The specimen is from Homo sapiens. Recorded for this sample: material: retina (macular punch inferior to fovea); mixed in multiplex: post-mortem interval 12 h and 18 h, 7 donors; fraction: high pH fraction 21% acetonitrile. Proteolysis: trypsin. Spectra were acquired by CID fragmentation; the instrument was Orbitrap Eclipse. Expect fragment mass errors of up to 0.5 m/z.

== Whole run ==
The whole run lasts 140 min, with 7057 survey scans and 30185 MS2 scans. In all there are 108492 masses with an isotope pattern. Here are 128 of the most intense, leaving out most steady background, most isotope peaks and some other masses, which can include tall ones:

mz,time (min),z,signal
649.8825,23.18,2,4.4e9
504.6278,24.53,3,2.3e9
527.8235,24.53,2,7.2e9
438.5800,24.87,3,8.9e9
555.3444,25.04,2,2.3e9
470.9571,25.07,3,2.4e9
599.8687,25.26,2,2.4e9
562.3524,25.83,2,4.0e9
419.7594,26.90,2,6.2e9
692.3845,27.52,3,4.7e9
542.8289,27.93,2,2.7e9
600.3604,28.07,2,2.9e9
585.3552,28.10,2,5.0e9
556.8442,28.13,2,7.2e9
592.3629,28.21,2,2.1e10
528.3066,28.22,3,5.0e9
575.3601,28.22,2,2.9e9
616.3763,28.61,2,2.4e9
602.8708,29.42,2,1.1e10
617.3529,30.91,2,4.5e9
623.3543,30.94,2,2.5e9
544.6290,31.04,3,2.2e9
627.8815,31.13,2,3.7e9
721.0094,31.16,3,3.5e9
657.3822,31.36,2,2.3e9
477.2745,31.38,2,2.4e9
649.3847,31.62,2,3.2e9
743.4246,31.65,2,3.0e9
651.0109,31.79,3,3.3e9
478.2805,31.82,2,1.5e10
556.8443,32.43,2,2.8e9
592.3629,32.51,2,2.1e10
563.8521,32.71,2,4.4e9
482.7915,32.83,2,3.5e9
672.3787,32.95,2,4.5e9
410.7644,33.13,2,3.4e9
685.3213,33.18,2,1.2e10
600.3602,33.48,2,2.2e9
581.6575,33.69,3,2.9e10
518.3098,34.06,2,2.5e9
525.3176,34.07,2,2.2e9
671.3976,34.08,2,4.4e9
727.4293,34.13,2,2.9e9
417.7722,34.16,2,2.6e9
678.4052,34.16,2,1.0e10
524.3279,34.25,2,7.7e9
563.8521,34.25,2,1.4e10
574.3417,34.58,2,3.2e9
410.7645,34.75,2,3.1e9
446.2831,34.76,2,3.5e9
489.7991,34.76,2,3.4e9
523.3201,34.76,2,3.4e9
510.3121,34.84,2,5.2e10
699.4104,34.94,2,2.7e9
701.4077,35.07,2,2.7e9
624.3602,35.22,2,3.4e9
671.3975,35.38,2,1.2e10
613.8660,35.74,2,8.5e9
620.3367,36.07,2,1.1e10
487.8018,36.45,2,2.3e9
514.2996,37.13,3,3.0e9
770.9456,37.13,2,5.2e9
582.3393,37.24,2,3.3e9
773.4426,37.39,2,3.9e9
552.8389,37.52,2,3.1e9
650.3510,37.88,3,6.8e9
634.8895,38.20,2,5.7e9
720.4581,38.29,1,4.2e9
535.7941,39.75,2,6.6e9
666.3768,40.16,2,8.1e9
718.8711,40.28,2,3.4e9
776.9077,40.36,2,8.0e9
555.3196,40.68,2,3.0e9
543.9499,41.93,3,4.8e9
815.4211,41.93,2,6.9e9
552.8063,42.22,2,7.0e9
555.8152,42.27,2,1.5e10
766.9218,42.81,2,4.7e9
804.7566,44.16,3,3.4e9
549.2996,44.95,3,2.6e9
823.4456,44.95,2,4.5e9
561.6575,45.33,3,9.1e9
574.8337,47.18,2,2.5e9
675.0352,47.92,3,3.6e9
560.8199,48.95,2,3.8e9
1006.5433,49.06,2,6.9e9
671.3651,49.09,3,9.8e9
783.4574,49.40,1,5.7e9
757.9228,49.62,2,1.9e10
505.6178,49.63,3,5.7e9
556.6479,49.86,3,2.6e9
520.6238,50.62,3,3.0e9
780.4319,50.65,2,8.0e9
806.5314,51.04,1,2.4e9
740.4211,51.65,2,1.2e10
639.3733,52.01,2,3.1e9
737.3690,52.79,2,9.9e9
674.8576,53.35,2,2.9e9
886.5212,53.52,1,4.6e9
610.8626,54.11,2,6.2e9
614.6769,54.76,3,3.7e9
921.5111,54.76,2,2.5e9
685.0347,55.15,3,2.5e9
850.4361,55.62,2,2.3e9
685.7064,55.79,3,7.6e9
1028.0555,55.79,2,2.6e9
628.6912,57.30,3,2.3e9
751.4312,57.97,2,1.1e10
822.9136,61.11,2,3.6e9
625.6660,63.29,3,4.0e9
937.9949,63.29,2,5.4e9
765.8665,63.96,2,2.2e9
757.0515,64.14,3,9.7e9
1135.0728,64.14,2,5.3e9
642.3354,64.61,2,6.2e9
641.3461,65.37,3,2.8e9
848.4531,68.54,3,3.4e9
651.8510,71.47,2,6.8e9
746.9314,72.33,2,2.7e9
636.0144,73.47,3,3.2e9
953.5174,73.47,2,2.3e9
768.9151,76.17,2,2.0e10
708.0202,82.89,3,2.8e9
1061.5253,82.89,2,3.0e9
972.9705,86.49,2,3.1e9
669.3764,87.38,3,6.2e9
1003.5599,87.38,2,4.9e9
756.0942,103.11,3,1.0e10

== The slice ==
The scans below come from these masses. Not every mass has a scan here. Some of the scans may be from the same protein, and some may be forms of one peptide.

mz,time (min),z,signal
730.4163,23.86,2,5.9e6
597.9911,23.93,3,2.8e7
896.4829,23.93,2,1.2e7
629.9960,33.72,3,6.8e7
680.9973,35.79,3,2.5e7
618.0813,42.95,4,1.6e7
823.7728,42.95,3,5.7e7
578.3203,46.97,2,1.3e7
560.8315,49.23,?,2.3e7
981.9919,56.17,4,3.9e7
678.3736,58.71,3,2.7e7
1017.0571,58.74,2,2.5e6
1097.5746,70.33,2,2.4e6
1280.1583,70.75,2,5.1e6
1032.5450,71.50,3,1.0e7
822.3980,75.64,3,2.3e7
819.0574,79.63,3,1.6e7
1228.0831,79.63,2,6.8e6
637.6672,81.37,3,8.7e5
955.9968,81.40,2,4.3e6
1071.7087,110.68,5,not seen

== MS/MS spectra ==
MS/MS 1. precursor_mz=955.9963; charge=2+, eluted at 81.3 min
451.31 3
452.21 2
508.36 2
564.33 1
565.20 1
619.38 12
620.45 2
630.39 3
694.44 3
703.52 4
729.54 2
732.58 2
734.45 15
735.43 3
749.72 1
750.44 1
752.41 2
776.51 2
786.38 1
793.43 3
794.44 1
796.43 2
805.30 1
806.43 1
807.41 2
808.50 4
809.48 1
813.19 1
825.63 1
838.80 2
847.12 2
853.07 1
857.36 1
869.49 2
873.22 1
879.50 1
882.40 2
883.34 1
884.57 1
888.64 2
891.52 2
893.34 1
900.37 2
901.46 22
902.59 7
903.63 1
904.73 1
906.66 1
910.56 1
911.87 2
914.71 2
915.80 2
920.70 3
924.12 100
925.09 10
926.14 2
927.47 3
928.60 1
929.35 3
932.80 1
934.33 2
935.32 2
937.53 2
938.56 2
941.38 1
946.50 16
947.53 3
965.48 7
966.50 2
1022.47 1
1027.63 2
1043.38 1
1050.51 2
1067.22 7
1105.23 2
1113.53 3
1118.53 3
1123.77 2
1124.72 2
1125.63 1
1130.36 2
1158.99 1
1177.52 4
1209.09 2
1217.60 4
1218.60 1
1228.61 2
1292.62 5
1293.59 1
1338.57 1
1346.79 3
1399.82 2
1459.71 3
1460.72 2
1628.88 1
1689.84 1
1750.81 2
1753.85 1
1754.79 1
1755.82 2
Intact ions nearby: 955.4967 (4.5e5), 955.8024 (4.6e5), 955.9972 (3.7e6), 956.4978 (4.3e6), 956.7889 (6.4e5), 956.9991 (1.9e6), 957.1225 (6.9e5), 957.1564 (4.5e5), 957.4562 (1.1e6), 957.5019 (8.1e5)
Annotated peaks: 619.38 (y5), 734.45 (y6), 946.50 (y8), 1118.53 (y10), 1217.60 (y11), 1346.79 (y12), 1459.71 (y13), 694.44 (b3), 793.43 (b4), 965.48 (b6), 1177.52 (b8), 1292.62 (b9), 937.53 (a6), 620.45 (y5 13C), 735.43 (y6 13C), 794.44 (b4 13C), 966.50 (b6 13C), 1218.60 (y11 13C), 1293.59 (b9 13C), 1460.72 (y13 13C)
Peptide: [TMTpro]-M[Oxidation]LEVGDPDDLAFLR (99%)
Protein: Mannosyl-oligosaccharide glucosidase (MOGS, Q13724)

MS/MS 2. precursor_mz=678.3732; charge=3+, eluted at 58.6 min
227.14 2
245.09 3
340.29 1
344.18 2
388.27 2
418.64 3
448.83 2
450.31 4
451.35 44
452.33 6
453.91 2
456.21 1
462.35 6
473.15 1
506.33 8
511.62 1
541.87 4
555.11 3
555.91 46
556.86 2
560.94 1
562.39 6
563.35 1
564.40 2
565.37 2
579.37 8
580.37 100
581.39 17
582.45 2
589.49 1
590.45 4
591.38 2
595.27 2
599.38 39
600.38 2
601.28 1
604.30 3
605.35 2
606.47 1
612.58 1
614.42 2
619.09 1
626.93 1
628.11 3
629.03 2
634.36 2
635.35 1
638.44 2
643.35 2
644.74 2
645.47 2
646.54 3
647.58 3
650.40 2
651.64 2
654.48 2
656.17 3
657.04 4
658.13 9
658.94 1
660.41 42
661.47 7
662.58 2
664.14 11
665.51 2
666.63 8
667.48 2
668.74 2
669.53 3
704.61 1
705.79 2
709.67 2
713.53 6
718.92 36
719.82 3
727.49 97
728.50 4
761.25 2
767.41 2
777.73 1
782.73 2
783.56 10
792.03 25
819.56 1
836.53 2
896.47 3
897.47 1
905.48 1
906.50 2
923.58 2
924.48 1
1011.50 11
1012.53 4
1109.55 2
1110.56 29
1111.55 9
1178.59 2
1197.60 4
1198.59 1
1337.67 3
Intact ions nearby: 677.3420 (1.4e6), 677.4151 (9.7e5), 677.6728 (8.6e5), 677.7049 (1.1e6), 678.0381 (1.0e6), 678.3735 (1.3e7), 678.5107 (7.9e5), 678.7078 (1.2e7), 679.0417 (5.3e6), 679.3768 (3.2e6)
Annotated peaks: 451.35 (y1), 580.37 (y2), 923.58 (y5), 462.35 (y5^2), 604.30 (b3), 896.47 (b5), 1011.50 (b6), 506.33 (b6^2), 1110.56 (b7), 555.91 (b7^2), 1197.60 (b8), 599.38 (b8^2), 727.49 (b10^2), 792.03 (b11^2), 562.39 (y2-18), 906.50 (y5-17), 590.45 (b8-18^2), 1337.67 (b9-17), 452.33 (y1 13C), 563.35 (y2-18 13C), 581.39 (y2 13C), 897.47 (b5 13C), 924.48 (y5 13C), 1012.53 (b6 13C), 1111.55 (b7 13C), 1198.59 (b8 13C)
Peptide: [TMTpro]-LGEYEDVSR[Deamidated]VEK[TMTpro] (90%)
Protein: Tubulin-folding cofactor B (TBCB, Q99426)

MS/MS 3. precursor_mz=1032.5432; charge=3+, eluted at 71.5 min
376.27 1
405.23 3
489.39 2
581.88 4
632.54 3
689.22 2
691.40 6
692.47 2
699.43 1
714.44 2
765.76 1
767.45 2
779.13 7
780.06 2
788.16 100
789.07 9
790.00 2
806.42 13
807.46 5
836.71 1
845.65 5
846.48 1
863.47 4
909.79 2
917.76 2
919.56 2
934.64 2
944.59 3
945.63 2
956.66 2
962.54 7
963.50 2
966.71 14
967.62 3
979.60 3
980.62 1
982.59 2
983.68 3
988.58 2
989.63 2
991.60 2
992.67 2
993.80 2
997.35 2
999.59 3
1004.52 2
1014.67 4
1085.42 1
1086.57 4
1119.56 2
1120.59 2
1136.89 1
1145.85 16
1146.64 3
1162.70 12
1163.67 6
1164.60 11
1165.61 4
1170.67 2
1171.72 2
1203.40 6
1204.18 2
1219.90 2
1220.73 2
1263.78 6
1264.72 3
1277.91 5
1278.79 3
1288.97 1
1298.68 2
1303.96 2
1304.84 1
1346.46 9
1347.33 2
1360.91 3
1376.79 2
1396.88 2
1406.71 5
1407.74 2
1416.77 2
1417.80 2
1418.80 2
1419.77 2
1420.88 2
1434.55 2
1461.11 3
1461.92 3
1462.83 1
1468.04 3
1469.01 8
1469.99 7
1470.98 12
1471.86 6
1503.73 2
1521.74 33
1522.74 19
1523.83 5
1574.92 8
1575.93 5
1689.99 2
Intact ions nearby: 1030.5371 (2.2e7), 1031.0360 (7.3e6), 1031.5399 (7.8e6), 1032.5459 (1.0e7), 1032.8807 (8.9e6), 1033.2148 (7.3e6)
Annotated peaks: 405.23 (y3), 1162.70 (y7), 581.88 (y7^2), 1263.78 (y8), 632.54 (y8^2), 1574.92 (y11), 788.16 (y11^2), 1689.99 (y12), 845.65 (y12^2), 966.71 (y14^2), 1145.85 (y18^2), 1360.91 (y22^2), 691.40 (b4), 806.42 (b5), 863.47 (b6), 962.54 (b7), 1164.60 (b9), 1406.71 (b11), 1521.74 (b12), 1346.46 (b20^2), 944.59 (b7-18), 1503.73 (b12-18), 692.47 (b4 13C), 807.46 (b5 13C), 945.63 (b7-18 13C), 963.50 (b7 13C), 1163.67 (y7 13C), 1165.61 (b9 13C), 1264.72 (y8 13C), 1407.74 (b11 13C), 1522.74 (b12 13C), 1575.93 (y11 13C)
Peptide: [TMTpro]-ALSDDGVSDLEDPTLTPLK[TMTpro]DTER (99%)
Protein: Gasdermin-E (GSDME, O60443)

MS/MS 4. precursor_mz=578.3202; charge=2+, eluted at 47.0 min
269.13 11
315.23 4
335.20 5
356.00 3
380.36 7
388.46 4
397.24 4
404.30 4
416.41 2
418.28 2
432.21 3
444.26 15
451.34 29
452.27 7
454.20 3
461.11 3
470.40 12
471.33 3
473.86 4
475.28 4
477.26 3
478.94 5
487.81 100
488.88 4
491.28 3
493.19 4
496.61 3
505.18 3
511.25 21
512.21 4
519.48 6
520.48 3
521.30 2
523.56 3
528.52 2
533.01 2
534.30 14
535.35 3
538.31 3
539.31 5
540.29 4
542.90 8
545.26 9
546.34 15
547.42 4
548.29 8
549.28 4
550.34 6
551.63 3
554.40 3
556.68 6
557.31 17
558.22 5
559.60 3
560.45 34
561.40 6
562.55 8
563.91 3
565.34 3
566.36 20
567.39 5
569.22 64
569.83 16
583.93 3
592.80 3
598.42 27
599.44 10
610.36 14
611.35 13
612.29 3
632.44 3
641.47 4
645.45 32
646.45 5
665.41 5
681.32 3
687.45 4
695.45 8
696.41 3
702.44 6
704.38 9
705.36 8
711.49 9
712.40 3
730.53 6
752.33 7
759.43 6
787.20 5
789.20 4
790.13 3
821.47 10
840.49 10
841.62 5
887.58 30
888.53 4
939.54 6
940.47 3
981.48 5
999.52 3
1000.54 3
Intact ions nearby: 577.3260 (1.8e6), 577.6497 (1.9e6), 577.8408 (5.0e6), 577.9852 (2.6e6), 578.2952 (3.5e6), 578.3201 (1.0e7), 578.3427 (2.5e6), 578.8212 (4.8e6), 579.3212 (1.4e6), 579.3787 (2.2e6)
Annotated peaks: 269.13 (y2), 397.24 (y3), 454.20 (y4), 511.25 (y5), 610.36 (y6), 681.32 (y7), 752.33 (y8), 404.30 (b1), 475.28 (b2), 546.34 (b3), 645.45 (b4), 702.44 (b5), 759.43 (b6), 887.58 (b7), 493.19 (y5-18), 569.22 (parent-18^2), 512.21 (y5 13C), 547.42 (b3 13C), 646.45 (b4 13C), 888.53 (b7 13C)
Peptide: [TMTpro]-VAAVGGQSY (99%)
Protein: Phosphofurin acidic cluster sorting protein 1 (PACS1, Q6VY07)

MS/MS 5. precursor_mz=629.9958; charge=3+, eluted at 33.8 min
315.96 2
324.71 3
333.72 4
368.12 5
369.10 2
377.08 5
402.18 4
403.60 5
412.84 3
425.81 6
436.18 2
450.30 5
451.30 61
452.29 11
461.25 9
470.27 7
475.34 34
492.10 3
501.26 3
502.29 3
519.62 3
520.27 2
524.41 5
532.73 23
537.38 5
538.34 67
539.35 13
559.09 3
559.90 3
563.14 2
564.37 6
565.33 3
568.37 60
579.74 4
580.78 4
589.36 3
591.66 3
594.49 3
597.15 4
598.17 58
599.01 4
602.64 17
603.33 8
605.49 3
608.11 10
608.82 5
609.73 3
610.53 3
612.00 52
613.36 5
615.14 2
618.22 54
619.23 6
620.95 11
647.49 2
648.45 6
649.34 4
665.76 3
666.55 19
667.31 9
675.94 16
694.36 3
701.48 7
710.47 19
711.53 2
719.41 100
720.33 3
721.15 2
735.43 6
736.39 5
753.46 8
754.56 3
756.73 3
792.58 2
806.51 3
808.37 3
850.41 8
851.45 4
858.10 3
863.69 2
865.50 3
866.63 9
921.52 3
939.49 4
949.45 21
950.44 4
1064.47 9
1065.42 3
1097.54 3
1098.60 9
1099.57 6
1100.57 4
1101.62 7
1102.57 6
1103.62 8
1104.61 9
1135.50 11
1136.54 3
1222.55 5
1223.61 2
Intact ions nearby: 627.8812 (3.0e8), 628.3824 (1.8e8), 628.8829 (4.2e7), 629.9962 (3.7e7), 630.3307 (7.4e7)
Annotated peaks: 451.30 (y1), 538.34 (y2), 753.46 (y4), 939.49 (y6), 470.27 (y6^2), 436.18 (b1), 564.37 (b2), 850.41 (b5), 949.45 (b6), 475.34 (b6^2), 1064.47 (b7), 532.73 (b7^2), 1135.50 (b8), 568.37 (b8^2), 1222.55 (b9), 612.00 (b9^2), 675.94 (b10^2), 719.41 (b11^2), 735.43 (y4-18), 461.25 (y6-18^2), 710.47 (b11-18^2), 666.55 (y3 or b10-18^2), 452.29 (y1 13C), 539.35 (y2 13C), 565.33 (b2 13C), 754.56 (y4 13C), 851.45 (b5 13C), 950.44 (b6 13C), 1065.42 (b7 13C), 1136.54 (b8 13C), 1223.61 (b9 13C)
Peptide: [TMTpro]-MQDGNVDASQSK[TMTpro] (99%)
Protein: Plasma membrane calcium-transporting ATPase 2 (ATP2B2, Q01814)

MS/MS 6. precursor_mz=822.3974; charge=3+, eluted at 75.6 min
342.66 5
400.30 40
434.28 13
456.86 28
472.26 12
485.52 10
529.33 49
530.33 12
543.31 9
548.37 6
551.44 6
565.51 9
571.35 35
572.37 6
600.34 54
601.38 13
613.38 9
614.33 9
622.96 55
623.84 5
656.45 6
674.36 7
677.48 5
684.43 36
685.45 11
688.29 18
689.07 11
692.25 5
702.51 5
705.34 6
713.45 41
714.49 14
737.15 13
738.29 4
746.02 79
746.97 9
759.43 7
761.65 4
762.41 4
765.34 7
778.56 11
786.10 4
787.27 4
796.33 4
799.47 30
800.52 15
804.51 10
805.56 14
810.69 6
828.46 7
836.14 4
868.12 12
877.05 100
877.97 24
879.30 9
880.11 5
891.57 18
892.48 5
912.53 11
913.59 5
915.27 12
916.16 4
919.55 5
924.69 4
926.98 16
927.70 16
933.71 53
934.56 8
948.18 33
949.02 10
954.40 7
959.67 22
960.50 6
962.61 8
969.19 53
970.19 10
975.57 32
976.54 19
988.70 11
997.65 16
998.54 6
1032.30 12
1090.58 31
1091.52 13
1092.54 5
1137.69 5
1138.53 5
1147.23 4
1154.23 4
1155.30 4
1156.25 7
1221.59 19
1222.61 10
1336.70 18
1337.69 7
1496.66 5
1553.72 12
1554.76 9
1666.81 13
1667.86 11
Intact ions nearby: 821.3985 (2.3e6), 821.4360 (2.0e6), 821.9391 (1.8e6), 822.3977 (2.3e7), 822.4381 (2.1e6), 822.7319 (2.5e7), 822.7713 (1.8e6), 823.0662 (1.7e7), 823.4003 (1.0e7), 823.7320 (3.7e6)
Annotated peaks: 472.26 (y4), 529.33 (y5), 600.34 (y6), 713.45 (y7), 828.46 (y8), 975.57 (y9), 1090.58 (y10), 1221.59 (y11), 1336.70 (y12), 1496.66 (y13), 1553.72 (y14), 1666.81 (y15), 891.57 (y16^2), 948.18 (y17^2), 434.28 (b1), 571.35 (b2), 684.43 (b3), 342.66 (b3^2), 799.47 (b4), 400.30 (b4^2), 912.53 (b5), 456.86 (b5^2), 485.52 (b6^2), 565.51 (b7^2), 622.96 (b8^2), 688.29 (b9^2), 746.02 (b10^2), 877.05 (b12^2), 933.71 (b13^2), 969.19 (b14^2), 997.65 (b15^2), 868.12 (b12-18^2), 988.70 (b15-18^2), 543.31 (a2), 656.45 (a3), 530.33 (y5 13C), 572.37 (b2 13C), 601.38 (y6 13C), 685.45 (b3 13C), 714.49 (y7 13C), 800.52 (b4 13C), 913.59 (b5 13C), 976.54 (y9 13C), 1091.52 (y10 13C), 1222.61 (y11 13C), 1337.69 (y12 13C), 1554.76 (y14 13C), 1667.86 (y15 13C)
Peptide: [TMTpro]-EHIN[Deamidated]LGC[Carbamidomethyl]DMDFDIAGPSIR (98%)
Protein: Non-selective voltage-gated ion channel VDAC1 (VDAC1, P21796)

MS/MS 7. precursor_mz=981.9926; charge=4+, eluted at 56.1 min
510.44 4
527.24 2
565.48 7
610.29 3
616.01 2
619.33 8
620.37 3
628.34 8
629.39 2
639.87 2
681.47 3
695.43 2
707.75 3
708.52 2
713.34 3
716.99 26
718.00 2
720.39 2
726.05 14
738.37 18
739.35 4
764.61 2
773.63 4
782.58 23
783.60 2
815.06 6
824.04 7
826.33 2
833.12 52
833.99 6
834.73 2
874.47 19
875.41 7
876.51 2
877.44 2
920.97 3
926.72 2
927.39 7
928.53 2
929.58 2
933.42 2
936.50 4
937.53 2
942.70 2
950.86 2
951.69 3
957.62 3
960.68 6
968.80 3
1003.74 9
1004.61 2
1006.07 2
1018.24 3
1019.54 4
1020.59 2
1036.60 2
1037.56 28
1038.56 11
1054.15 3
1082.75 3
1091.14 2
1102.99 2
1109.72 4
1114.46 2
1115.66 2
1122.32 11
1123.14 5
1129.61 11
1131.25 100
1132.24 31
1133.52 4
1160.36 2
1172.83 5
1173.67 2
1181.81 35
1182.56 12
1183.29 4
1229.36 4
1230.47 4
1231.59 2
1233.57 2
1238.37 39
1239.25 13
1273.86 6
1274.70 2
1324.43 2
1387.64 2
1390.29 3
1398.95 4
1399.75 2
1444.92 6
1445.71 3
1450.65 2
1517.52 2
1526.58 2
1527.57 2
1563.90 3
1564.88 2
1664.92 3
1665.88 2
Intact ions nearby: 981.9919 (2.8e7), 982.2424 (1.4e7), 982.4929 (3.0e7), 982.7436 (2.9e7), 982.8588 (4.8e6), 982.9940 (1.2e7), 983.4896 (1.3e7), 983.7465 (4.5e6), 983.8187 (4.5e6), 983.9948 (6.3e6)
Annotated peaks: 619.33 (y5), 874.47 (y8), 1129.61 (y11), 1003.74 (y19^2), 1054.15 (y20^2), 1082.75 (y21^2), 1131.25 (y22^2), 1181.81 (y23^2), 1238.37 (y24^2), 1273.86 (y25^2), 1444.92 (y29^2), 738.37 (b5), 936.50 (b7), 1037.56 (b8), 726.05 (b13^2), 1563.90 (b14), 1664.92 (b15), 833.12 (b15^2), 960.68 (b18^2), 1182.56 (b22^2), 1122.32 (y22-18^2), 1019.54 (b8-18), 782.58 (b14^2 or y23-17^3), 620.37 (y5 13C), 739.35 (b5 13C), 875.41 (y8 13C), 937.53 (b7 13C), 1020.59 (b8-18 13C), 1038.56 (b8 13C), 1564.88 (b14 13C), 1665.88 (b15 13C)
Peptide: [TMTpro]-SGTSTPTTPGSTAITPGTPPSYSSR[Deamidated]TPGTPGTPSYPR (35%)
Protein: Microtubule-associated protein 2 (MAP2, P11137), if the peptide is right

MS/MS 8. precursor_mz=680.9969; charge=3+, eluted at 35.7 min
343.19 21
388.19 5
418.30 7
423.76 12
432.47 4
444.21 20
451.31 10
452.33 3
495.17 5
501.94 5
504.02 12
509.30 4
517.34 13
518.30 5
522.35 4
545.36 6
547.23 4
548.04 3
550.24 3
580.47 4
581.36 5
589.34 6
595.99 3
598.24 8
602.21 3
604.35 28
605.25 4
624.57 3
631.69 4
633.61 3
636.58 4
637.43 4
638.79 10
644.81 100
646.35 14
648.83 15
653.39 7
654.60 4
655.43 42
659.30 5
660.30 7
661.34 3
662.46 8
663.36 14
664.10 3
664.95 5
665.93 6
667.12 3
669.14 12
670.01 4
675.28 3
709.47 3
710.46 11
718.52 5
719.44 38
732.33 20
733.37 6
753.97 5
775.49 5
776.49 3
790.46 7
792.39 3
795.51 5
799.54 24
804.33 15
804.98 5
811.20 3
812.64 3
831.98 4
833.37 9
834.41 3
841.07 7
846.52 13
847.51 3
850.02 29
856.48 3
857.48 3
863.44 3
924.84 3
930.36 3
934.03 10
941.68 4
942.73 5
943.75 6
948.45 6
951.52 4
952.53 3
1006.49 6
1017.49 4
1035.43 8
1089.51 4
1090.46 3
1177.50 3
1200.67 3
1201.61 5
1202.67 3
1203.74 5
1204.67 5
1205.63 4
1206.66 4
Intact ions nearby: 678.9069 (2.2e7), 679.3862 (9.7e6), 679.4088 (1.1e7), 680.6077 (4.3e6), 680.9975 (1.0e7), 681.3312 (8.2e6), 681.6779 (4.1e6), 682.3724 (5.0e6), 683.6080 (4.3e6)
Annotated peaks: 343.19 (y3), 444.21 (y4), 732.33 (y7), 833.37 (y8), 948.45 (y9), 1035.43 (y10), 598.24 (y11^2), 418.30 (b1), 517.34 (b2), 718.52 (b5), 775.49 (b6), 846.52 (b7), 423.76 (b7^2), 1006.49 (b8), 655.43 (b11^2), 799.54 (b14^2), 850.02 (b15^2), 934.03 (b17^2), 646.35 (b11-18^2), 604.35 (b3 or y5), 710.46 (b13-18^2 or y15-18^2), 719.44 (y15^2 or b13^2), 733.37 (y7 13C), 776.49 (b6 13C), 834.41 (y8 13C), 847.51 (b7 13C)
Peptide: [TMTpro]-LVSGGGAC[Carbamidomethyl]SDTGAC[Carbamidomethyl]TPAR (99%)
Protein: Protein Hook homolog 1 (HOOK1, Q9UJC3)

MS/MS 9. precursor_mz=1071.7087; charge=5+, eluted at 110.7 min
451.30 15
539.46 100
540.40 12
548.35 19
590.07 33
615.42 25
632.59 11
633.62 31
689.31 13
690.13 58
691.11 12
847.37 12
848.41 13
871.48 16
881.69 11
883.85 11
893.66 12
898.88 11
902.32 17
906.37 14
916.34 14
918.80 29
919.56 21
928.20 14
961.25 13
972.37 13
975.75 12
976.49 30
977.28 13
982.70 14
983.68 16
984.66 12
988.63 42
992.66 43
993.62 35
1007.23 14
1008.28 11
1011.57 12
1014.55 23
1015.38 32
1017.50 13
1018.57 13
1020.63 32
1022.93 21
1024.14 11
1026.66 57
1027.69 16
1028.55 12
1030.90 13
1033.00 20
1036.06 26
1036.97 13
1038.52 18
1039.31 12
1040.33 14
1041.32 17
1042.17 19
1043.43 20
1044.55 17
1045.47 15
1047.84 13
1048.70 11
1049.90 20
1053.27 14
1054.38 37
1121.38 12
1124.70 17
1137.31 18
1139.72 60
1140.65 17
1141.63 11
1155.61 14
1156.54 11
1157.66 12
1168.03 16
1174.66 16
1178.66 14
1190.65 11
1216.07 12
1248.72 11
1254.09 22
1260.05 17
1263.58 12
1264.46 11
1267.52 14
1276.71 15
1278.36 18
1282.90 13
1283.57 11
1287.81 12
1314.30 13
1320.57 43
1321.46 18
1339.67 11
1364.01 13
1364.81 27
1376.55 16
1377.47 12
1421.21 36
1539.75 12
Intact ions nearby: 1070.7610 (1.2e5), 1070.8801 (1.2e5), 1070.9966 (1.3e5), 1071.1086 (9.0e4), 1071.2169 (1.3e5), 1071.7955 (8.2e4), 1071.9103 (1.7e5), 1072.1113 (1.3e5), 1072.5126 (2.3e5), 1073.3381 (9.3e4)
Annotated peaks: 451.30 (y1), 548.35 (y2), 539.46 (y4^2), 1178.66 (y5), 590.07 (y5^2), 633.62 (y6^2), 690.13 (y7^2), 988.63 (y21^3), 1026.66 (y22^3), 906.37 (b5), 1263.58 (b8), 1376.55 (b9), 1539.75 (b10), 992.66 (b14^2), 1139.72 (b16^2), 1264.46 (b8 13C), 1377.47 (b9 13C)
Peptide: [TMTpro]-EVEEDLDELYDSLEMYNPSDSGPEM[Oxidation]EETES[Phospho]ILSTPK[TMTpro]PK[TMTpro] (25%); else [TMTpro]-EVEEDLDELYDSLEMYNPSDS[Phospho]GPEM[Oxidation]EETESILSTPK[TMTpro]PK[TMTpro] (15%); else [TMTpro]-EVEEDLDELYDSLEMYNPSDSGPEM[Oxidation]EET[Phospho]ESILSTPK[TMTpro]PK[TMTpro] (15%); else [TMTpro]-EVEEDLDELYDSLEM[Oxidation]YNPSDSGPEMEET[Phospho]ESILSTPK[TMTpro]PK[TMTpro] (10%)
Protein: Phosphofurin acidic cluster sorting protein 1 (PACS1, Q6VY07), if the peptide is right

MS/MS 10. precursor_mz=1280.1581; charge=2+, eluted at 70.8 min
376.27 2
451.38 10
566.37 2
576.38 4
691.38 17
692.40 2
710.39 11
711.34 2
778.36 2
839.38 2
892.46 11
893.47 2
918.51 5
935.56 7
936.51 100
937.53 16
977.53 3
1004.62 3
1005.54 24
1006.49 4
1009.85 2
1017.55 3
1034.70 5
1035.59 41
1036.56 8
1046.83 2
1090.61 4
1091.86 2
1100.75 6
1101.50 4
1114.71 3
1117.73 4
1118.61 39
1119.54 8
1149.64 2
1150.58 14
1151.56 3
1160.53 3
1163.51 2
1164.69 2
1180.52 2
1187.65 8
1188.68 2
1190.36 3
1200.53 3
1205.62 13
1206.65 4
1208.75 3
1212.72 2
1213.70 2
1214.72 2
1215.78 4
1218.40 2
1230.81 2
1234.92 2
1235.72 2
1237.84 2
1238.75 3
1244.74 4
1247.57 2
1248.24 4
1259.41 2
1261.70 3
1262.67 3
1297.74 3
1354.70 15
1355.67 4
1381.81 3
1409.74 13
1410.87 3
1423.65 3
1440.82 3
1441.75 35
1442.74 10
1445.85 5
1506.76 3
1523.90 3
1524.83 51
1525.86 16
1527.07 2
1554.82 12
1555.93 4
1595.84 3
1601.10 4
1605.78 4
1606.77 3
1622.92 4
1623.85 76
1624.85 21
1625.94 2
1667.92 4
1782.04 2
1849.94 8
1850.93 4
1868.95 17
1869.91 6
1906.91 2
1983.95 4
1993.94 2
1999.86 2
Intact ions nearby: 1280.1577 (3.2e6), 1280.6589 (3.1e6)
Annotated peaks: 451.38 (y1), 566.37 (y2), 710.39 (y4), 839.38 (y5), 936.51 (y6), 1035.59 (y7), 1150.58 (y8), 1297.74 (y9), 1354.70 (y10), 1441.75 (y11), 1554.82 (y12), 1667.92 (y13), 1782.04 (y14), 1868.95 (y15), 1983.95 (y16), 376.27 (b1), 576.38 (b3), 691.38 (b4), 778.36 (b5), 892.46 (b6), 1005.54 (b7), 1118.61 (b8), 1205.62 (b9), 1262.67 (b10), 1409.74 (b11), 1524.83 (b12), 1623.85 (b13), 1849.94 (b15), 1906.91 (b16), 1993.94 (b17), 918.51 (y6-18), 1017.55 (y7-18), 1423.65 (y11-18), 1100.75 (b8-18), 1187.65 (b9-18), 1244.74 (b10-18), 1506.76 (b12-18), 1605.78 (b13-18), 977.53 (a7), 1090.61 (a8), 1595.84 (a13), 711.34 (y4 13C), 893.47 (b6 13C), 937.53 (y6 13C), 1006.49 (b7 13C), 1036.56 (y7 13C), 1119.54 (b8 13C), 1151.56 (y8 13C), 1206.65 (b9 13C), 1355.67 (y10 13C), 1410.87 (b11 13C), 1442.74 (y11 13C), 1525.86 (b12 13C), 1555.93 (y12 13C), 1624.85 (b13 13C), 1869.91 (y15 13C)
Peptide: [TMTpro]-AAEDSNLISGFDVPEGSDK[TMTpro] (99%)
Protein: AP2-associated protein kinase 1 (AAK1, Q2M2I8)

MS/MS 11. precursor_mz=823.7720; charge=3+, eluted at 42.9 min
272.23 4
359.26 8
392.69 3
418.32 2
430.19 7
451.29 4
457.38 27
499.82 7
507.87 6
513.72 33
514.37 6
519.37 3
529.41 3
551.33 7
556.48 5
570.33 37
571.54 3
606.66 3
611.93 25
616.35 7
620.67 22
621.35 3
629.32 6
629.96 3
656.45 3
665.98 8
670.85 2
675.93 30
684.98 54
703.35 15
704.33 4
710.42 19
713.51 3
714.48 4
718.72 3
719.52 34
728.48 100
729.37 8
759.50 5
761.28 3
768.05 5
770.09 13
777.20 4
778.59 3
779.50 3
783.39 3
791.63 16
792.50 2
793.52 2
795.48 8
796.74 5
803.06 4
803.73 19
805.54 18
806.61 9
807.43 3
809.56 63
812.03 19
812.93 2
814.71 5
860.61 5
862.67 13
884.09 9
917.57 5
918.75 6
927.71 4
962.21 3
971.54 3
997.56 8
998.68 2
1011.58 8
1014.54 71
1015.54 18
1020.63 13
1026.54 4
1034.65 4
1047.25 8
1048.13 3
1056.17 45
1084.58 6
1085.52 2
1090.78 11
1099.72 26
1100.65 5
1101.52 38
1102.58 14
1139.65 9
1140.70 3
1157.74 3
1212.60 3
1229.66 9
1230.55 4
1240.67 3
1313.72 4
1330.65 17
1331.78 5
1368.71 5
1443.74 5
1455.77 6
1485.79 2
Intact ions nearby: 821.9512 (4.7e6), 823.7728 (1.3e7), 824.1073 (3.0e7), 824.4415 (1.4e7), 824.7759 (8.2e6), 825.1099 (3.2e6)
Annotated peaks: 272.23 (y2), 359.26 (y3), 430.19 (y4), 529.41 (y5), 616.35 (y6), 703.35 (y7), 860.61 (y8), 917.57 (y9), 1014.54 (y10), 507.87 (y10^2), 1101.52 (y11), 551.33 (y11^2), 1229.66 (y12), 1330.65 (y13), 665.98 (y13^2), 1443.74 (y14), 519.37 (b2), 656.45 (b3), 457.38 (b6^2), 1026.54 (b7), 513.72 (b7^2), 1139.65 (b8), 570.33 (b8^2), 1240.67 (b9), 620.67 (b9^2), 1368.71 (b10), 684.98 (b10^2), 1455.77 (b11), 728.48 (b11^2), 805.54 (b13^2), 884.09 (b14^2), 927.71 (b15^2), 1020.63 (b17^2), 1056.17 (b18^2), 1099.72 (b19^2), 770.09 (y15-18^2), 675.93 (b10-18^2), 719.52 (b11-18^2), 1011.58 (b17-18^2), 1047.25 (b18-18^2), 1090.78 (b19-18^2), 704.33 (y7 13C), 1015.54 (y10 13C), 1102.58 (y11 13C), 1140.70 (b8 13C), 1230.55 (y12 13C), 1331.78 (y13 13C)
Peptide: [TMTpro]-VDHGAEIITQSPGR[Deamidated]SSVASPR (90%)
Protein: Microtubule-associated protein 2 (MAP2, P11137)

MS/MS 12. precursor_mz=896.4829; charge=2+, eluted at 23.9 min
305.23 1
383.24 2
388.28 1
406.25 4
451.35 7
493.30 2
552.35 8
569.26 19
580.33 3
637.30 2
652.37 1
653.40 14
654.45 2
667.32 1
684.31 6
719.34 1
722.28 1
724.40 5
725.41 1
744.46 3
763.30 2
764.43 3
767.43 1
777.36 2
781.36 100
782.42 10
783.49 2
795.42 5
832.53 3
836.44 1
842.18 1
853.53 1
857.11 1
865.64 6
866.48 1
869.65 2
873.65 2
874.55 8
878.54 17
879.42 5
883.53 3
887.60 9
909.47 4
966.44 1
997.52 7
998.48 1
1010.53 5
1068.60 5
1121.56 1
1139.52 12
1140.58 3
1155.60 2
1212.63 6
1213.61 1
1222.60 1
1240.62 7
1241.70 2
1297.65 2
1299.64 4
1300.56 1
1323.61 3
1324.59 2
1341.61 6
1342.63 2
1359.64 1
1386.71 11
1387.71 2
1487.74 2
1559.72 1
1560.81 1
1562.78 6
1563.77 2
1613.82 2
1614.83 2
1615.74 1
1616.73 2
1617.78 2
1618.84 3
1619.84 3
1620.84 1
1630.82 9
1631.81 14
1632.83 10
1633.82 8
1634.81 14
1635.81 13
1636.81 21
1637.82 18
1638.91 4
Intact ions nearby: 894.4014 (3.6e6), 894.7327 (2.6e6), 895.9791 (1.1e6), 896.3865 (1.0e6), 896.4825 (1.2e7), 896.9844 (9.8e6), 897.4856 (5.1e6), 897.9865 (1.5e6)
Annotated peaks: 451.35 (y1), 653.40 (y3), 782.42 (y4), 883.53 (y5), 997.52 (y6), 1068.60 (y7), 1155.60 (y8), 1299.64 (y10), 1386.71 (y11), 406.25 (b1), 493.30 (b2), 580.33 (b3), 724.40 (b5), 795.42 (b6), 909.47 (b7), 1010.53 (b8), 1139.52 (b9), 1240.62 (b10), 1341.61 (b11), 764.43 (y4-18), 569.26 (y8-18^2), 1323.61 (b11-18), 887.60 (parent-18^2), 654.45 (y3 13C), 725.41 (b5 13C), 783.49 (y4 13C), 998.48 (y6 13C), 1140.58 (b9 13C), 1241.70 (b10 13C), 1300.56 (y10 13C), 1342.63 (b11 13C), 1387.71 (y11 13C)
Peptide: [TMTpro]-TSSGSANTETTK[TMTpro] (99%)
Protein: Non-selective voltage-gated ion channel VDAC1 (VDAC1, P21796)

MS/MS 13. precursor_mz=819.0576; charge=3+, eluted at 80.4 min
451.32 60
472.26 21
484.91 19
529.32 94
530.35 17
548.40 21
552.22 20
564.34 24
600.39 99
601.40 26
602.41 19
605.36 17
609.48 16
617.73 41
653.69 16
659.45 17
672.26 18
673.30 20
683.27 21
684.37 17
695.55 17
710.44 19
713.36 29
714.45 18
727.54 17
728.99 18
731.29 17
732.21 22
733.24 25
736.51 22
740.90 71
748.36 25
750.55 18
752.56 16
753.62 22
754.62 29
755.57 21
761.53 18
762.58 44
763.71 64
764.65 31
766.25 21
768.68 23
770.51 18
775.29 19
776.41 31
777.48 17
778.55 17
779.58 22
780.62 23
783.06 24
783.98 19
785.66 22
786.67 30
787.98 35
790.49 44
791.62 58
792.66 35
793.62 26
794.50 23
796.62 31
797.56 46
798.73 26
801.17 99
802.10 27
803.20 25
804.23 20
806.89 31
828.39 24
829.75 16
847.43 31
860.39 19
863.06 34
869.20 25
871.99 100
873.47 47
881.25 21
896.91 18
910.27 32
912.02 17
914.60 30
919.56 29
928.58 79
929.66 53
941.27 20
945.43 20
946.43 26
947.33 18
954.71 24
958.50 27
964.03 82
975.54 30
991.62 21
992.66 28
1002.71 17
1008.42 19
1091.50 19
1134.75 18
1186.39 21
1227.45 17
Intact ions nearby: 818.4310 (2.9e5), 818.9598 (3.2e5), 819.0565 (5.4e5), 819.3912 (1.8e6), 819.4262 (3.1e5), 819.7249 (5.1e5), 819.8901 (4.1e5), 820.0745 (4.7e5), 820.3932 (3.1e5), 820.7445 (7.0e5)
Relative to scan 6, the neutral mass is about 10.02 Da lighter. Recurring here: scan 6's y4, y5, y6, y7, y8 and y9. Moved by the same mass, divided by the ion's charge: scan 6's b8^2 to 617.73, b9^2 to 683.27, b10^2 to 740.90, b12^2 to 871.99, b13^2 to 928.58.
Annotated peaks: 472.26 (y4), 529.32 (y5), 600.39 (y6), 713.36 (y7), 828.39 (y8), 975.54 (y9), 484.91 (b6^2), 617.73 (b8^2), 683.27 (b9^2), 740.90 (b10^2), 871.99 (b12^2), 928.58 (b13^2), 964.03 (b14^2), 992.66 (b15^2), 530.35 (y5 13C), 601.40 (y6 13C)
Peptide: [TMTpro]-EHINLGC[Trioxidation]DMDFDIAGPSIR (85%)
Protein: Non-selective voltage-gated ion channel VDAC1 (VDAC1, P21796)

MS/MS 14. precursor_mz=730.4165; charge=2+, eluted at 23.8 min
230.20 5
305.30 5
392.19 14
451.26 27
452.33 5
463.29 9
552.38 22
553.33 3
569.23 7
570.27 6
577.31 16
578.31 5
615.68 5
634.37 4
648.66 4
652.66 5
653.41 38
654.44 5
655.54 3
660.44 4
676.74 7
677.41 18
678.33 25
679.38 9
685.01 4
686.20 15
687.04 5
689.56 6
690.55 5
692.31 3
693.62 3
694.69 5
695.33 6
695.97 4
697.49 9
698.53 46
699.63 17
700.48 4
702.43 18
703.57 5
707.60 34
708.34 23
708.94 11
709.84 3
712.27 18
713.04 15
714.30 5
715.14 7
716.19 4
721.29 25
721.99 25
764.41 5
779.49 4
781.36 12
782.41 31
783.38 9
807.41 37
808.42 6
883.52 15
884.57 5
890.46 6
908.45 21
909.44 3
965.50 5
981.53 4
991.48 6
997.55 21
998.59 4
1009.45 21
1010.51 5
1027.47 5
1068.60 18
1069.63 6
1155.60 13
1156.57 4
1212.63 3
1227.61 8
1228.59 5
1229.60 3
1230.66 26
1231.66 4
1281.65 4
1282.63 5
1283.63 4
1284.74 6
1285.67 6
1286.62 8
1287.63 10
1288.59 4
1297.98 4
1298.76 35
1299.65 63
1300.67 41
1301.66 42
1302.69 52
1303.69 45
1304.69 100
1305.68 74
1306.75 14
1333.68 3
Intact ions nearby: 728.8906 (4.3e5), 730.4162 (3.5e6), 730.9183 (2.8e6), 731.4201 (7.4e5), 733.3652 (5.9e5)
Compared with scan 12, the neutral mass is about 332.13 Da lighter. The peaks in common include scan 12's y1, y3, y4, y5, y6 and y7. Moved by the same mass: that scan's b5 to 392.19 (b1 here), b6 to 463.29 (b2 here), b7 to 577.31 (b3 here), b8 to 678.33 (b4 here), b9 to 807.41 (b5 here).
Annotated peaks: 451.26 (y1), 552.38 (y2), 653.41 (y3), 782.41 (y4), 883.52 (y5), 997.55 (y6), 1068.60 (y7), 392.19 (b1), 463.29 (b2), 577.31 (b3), 678.33 (b4), 807.41 (b5), 908.45 (b6), 1009.45 (b7), 764.41 (y4-18), 660.44 (b4-18), 890.46 (b6-18), 991.48 (b7-18), 981.53 (a7), 721.29 (parent-18^2), 452.33 (y1 13C), 553.33 (y2 13C), 578.31 (b3 13C), 654.44 (y3 13C), 679.38 (b4 13C), 783.38 (y4 13C), 808.42 (b5 13C), 884.57 (y5 13C), 909.44 (b6 13C), 998.59 (y6 13C), 1010.51 (b7 13C), 1069.63 (y7 13C)
Peptide: [TMTpro]-SANTETTK[TMTpro] (99%)
Protein: Non-selective voltage-gated ion channel VDAC1 (VDAC1, P21796)

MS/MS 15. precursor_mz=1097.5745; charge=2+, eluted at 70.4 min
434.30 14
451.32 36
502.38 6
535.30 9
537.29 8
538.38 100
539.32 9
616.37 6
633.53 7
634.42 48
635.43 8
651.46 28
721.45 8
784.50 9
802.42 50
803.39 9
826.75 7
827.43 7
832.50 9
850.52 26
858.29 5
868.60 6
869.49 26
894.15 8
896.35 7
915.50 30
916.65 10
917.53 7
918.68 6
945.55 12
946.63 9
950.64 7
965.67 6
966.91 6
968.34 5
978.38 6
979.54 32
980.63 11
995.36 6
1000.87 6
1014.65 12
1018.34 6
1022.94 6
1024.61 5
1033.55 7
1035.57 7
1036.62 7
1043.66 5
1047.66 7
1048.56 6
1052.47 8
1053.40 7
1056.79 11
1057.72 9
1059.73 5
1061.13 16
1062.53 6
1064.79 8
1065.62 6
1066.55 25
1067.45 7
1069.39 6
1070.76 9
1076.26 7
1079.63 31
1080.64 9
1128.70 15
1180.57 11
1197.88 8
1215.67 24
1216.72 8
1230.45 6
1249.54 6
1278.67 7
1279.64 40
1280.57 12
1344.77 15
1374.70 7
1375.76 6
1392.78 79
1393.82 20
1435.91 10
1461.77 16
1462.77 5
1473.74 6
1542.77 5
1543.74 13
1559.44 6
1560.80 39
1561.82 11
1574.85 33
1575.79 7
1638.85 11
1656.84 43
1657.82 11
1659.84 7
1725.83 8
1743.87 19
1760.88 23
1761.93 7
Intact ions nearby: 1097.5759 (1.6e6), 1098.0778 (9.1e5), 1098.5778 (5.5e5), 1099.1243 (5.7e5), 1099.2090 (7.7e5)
Annotated peaks: 451.32 (y1), 538.38 (y2), 651.46 (y3), 802.42 (y4), 915.50 (y5), 1014.65 (y6), 1128.70 (y7), 1215.67 (y8), 1344.77 (y9), 1473.74 (y10), 1560.80 (y11), 1659.84 (y12), 1760.88 (y13), 434.30 (b1), 535.30 (b2), 634.42 (b3), 721.45 (b4), 850.52 (b5), 979.54 (b6), 1066.55 (b7), 1180.57 (b8), 1279.64 (b9), 1392.78 (b10), 1543.74 (b11), 1656.84 (b12), 1743.87 (b13), 633.53 (y3-18), 784.50 (y4-18), 1542.77 (y11-18), 616.37 (b3-18), 832.50 (b5-18), 1374.70 (b10-18), 1638.85 (b12-18), 1725.83 (b13-18), 539.32 (y2 13C), 635.43 (b3 13C), 803.39 (y4 13C), 916.65 (y5 13C), 980.63 (b6 13C), 1067.45 (b7 13C), 1216.72 (y8 13C), 1280.57 (b9 13C), 1393.82 (b10 13C), 1561.82 (y11 13C), 1657.82 (b12 13C), 1761.93 (y13 13C)
Peptide: [TMTpro]-ETVSEESNVLC[Trioxidation]LSK[TMTpro] (90%)
Protein: Elongation factor 2 (EEF2, P13639)

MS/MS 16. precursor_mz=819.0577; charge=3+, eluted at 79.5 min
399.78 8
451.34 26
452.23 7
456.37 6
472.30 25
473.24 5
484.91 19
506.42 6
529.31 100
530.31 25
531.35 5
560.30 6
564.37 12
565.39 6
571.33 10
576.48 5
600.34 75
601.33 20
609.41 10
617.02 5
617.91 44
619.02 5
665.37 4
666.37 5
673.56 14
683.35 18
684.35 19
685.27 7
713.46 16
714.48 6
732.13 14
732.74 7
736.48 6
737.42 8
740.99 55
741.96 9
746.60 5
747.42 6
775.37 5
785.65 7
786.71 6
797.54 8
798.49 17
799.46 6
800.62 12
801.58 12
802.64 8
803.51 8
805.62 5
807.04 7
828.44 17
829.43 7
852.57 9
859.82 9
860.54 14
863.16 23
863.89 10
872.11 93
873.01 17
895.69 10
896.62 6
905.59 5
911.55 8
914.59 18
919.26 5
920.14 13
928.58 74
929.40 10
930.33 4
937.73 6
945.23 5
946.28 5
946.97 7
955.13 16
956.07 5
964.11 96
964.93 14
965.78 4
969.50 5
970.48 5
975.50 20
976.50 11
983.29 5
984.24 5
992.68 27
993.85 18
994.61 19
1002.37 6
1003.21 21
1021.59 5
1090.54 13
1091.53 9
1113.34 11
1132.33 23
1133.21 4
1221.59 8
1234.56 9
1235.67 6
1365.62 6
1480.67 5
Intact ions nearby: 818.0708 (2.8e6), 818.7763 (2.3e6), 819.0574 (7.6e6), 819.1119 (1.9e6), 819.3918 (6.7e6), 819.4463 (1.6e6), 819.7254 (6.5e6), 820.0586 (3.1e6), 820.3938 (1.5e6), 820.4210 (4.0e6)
Same precursor as scan 13. Recurring here: that scan's b14^2, b15^2, y4, y5, y6, y7, y8 and y9.
Annotated peaks: 472.30 (y4), 529.31 (y5), 600.34 (y6), 713.46 (y7), 828.44 (y8), 975.50 (y9), 1090.54 (y10), 1221.59 (y11), 571.33 (b2), 684.35 (b3), 798.49 (b4), 399.78 (b4^2), 911.55 (b5), 456.37 (b5^2), 484.91 (b6^2), 560.30 (b7^2), 1234.56 (b8), 617.91 (b8^2), 1365.62 (b9), 683.35 (b9^2), 1480.67 (b10), 740.99 (b10^2), 872.11 (b12^2), 928.58 (b13^2), 964.11 (b14^2), 992.68 (b15^2), 666.37 (b3-18), 955.13 (b14-18^2), 473.24 (y4 13C), 530.31 (y5 13C), 601.33 (y6 13C), 685.27 (b3 13C), 714.48 (y7 13C), 799.46 (b4 13C), 976.50 (y9 13C), 1091.53 (y10 13C), 1235.67 (b8 13C)
Peptide: [TMTpro]-EHINLGC[Trioxidation]DMDFDIAGPSIR (90%)
Protein: Non-selective voltage-gated ion channel VDAC1 (VDAC1, P21796)

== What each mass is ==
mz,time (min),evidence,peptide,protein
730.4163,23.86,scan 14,[TMTpro]-SANTETTK[TMTpro],VDAC1
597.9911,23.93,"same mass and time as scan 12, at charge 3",[TMTpro]-TSSGSANTETTK[TMTpro],VDAC1
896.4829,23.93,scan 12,[TMTpro]-TSSGSANTETTK[TMTpro],VDAC1
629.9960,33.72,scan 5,[TMTpro]-MQDGNVDASQSK[TMTpro],ATP2B2
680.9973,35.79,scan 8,[TMTpro]-LVSGGGAC[Carbamidomethyl]SDTGAC[Carbamidomethyl]TPAR,HOOK1
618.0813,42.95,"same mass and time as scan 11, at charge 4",[TMTpro]-VDHGAEIITQSPGR[Deamidated]SSVASPR,MAP2
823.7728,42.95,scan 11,[TMTpro]-VDHGAEIITQSPGR[Deamidated]SSVASPR,MAP2
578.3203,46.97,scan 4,[TMTpro]-VAAVGGQSY,PACS1
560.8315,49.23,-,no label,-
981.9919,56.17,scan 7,[TMTpro]-SGTSTPTTPGSTAITPGTPPSYSSR[Deamidated]TPGTPGTPSYPR (only a guess),"MAP2, if the peptide is right"
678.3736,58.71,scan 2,[TMTpro]-LGEYEDVSR[Deamidated]VEK[TMTpro],TBCB
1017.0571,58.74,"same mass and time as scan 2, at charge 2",[TMTpro]-LGEYEDVSR[Deamidated]VEK[TMTpro],TBCB
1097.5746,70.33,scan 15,[TMTpro]-ETVSEESNVLC[Trioxidation]LSK[TMTpro],EEF2
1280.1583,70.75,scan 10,[TMTpro]-AAEDSNLISGFDVPEGSDK[TMTpro],AAK1
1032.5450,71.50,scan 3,[TMTpro]-ALSDDGVSDLEDPTLTPLK[TMTpro]DTER,GSDME
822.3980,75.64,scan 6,[TMTpro]-EHIN[Deamidated]LGC[Carbamidomethyl]DMDFDIAGPSIR,VDAC1
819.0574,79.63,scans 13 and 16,[TMTpro]-EHINLGC[Trioxidation]DMDFDIAGPSIR,VDAC1
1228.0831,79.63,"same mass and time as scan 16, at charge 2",[TMTpro]-EHINLGC[Trioxidation]DMDFDIAGPSIR,VDAC1
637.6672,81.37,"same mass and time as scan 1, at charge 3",[TMTpro]-M[Oxidation]LEVGDPDDLAFLR,MOGS
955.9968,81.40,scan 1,[TMTpro]-M[Oxidation]LEVGDPDDLAFLR,MOGS
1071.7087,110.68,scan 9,[TMTpro]-EVEEDLDELYDSLEMYNPSDSGPEM[Oxidation]EETES[Phospho]ILSTPK[TMTpro]PK[TMTpro] (only a guess),"PACS1, if the peptide is right"

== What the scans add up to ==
- Scans 6, 12, 13, 14 and 16: 3 peptides of Non-selective voltage-gated ion channel VDAC1 (VDAC1, P21796). These scans cover residues 42-53 and 121-139 of its 283 residues.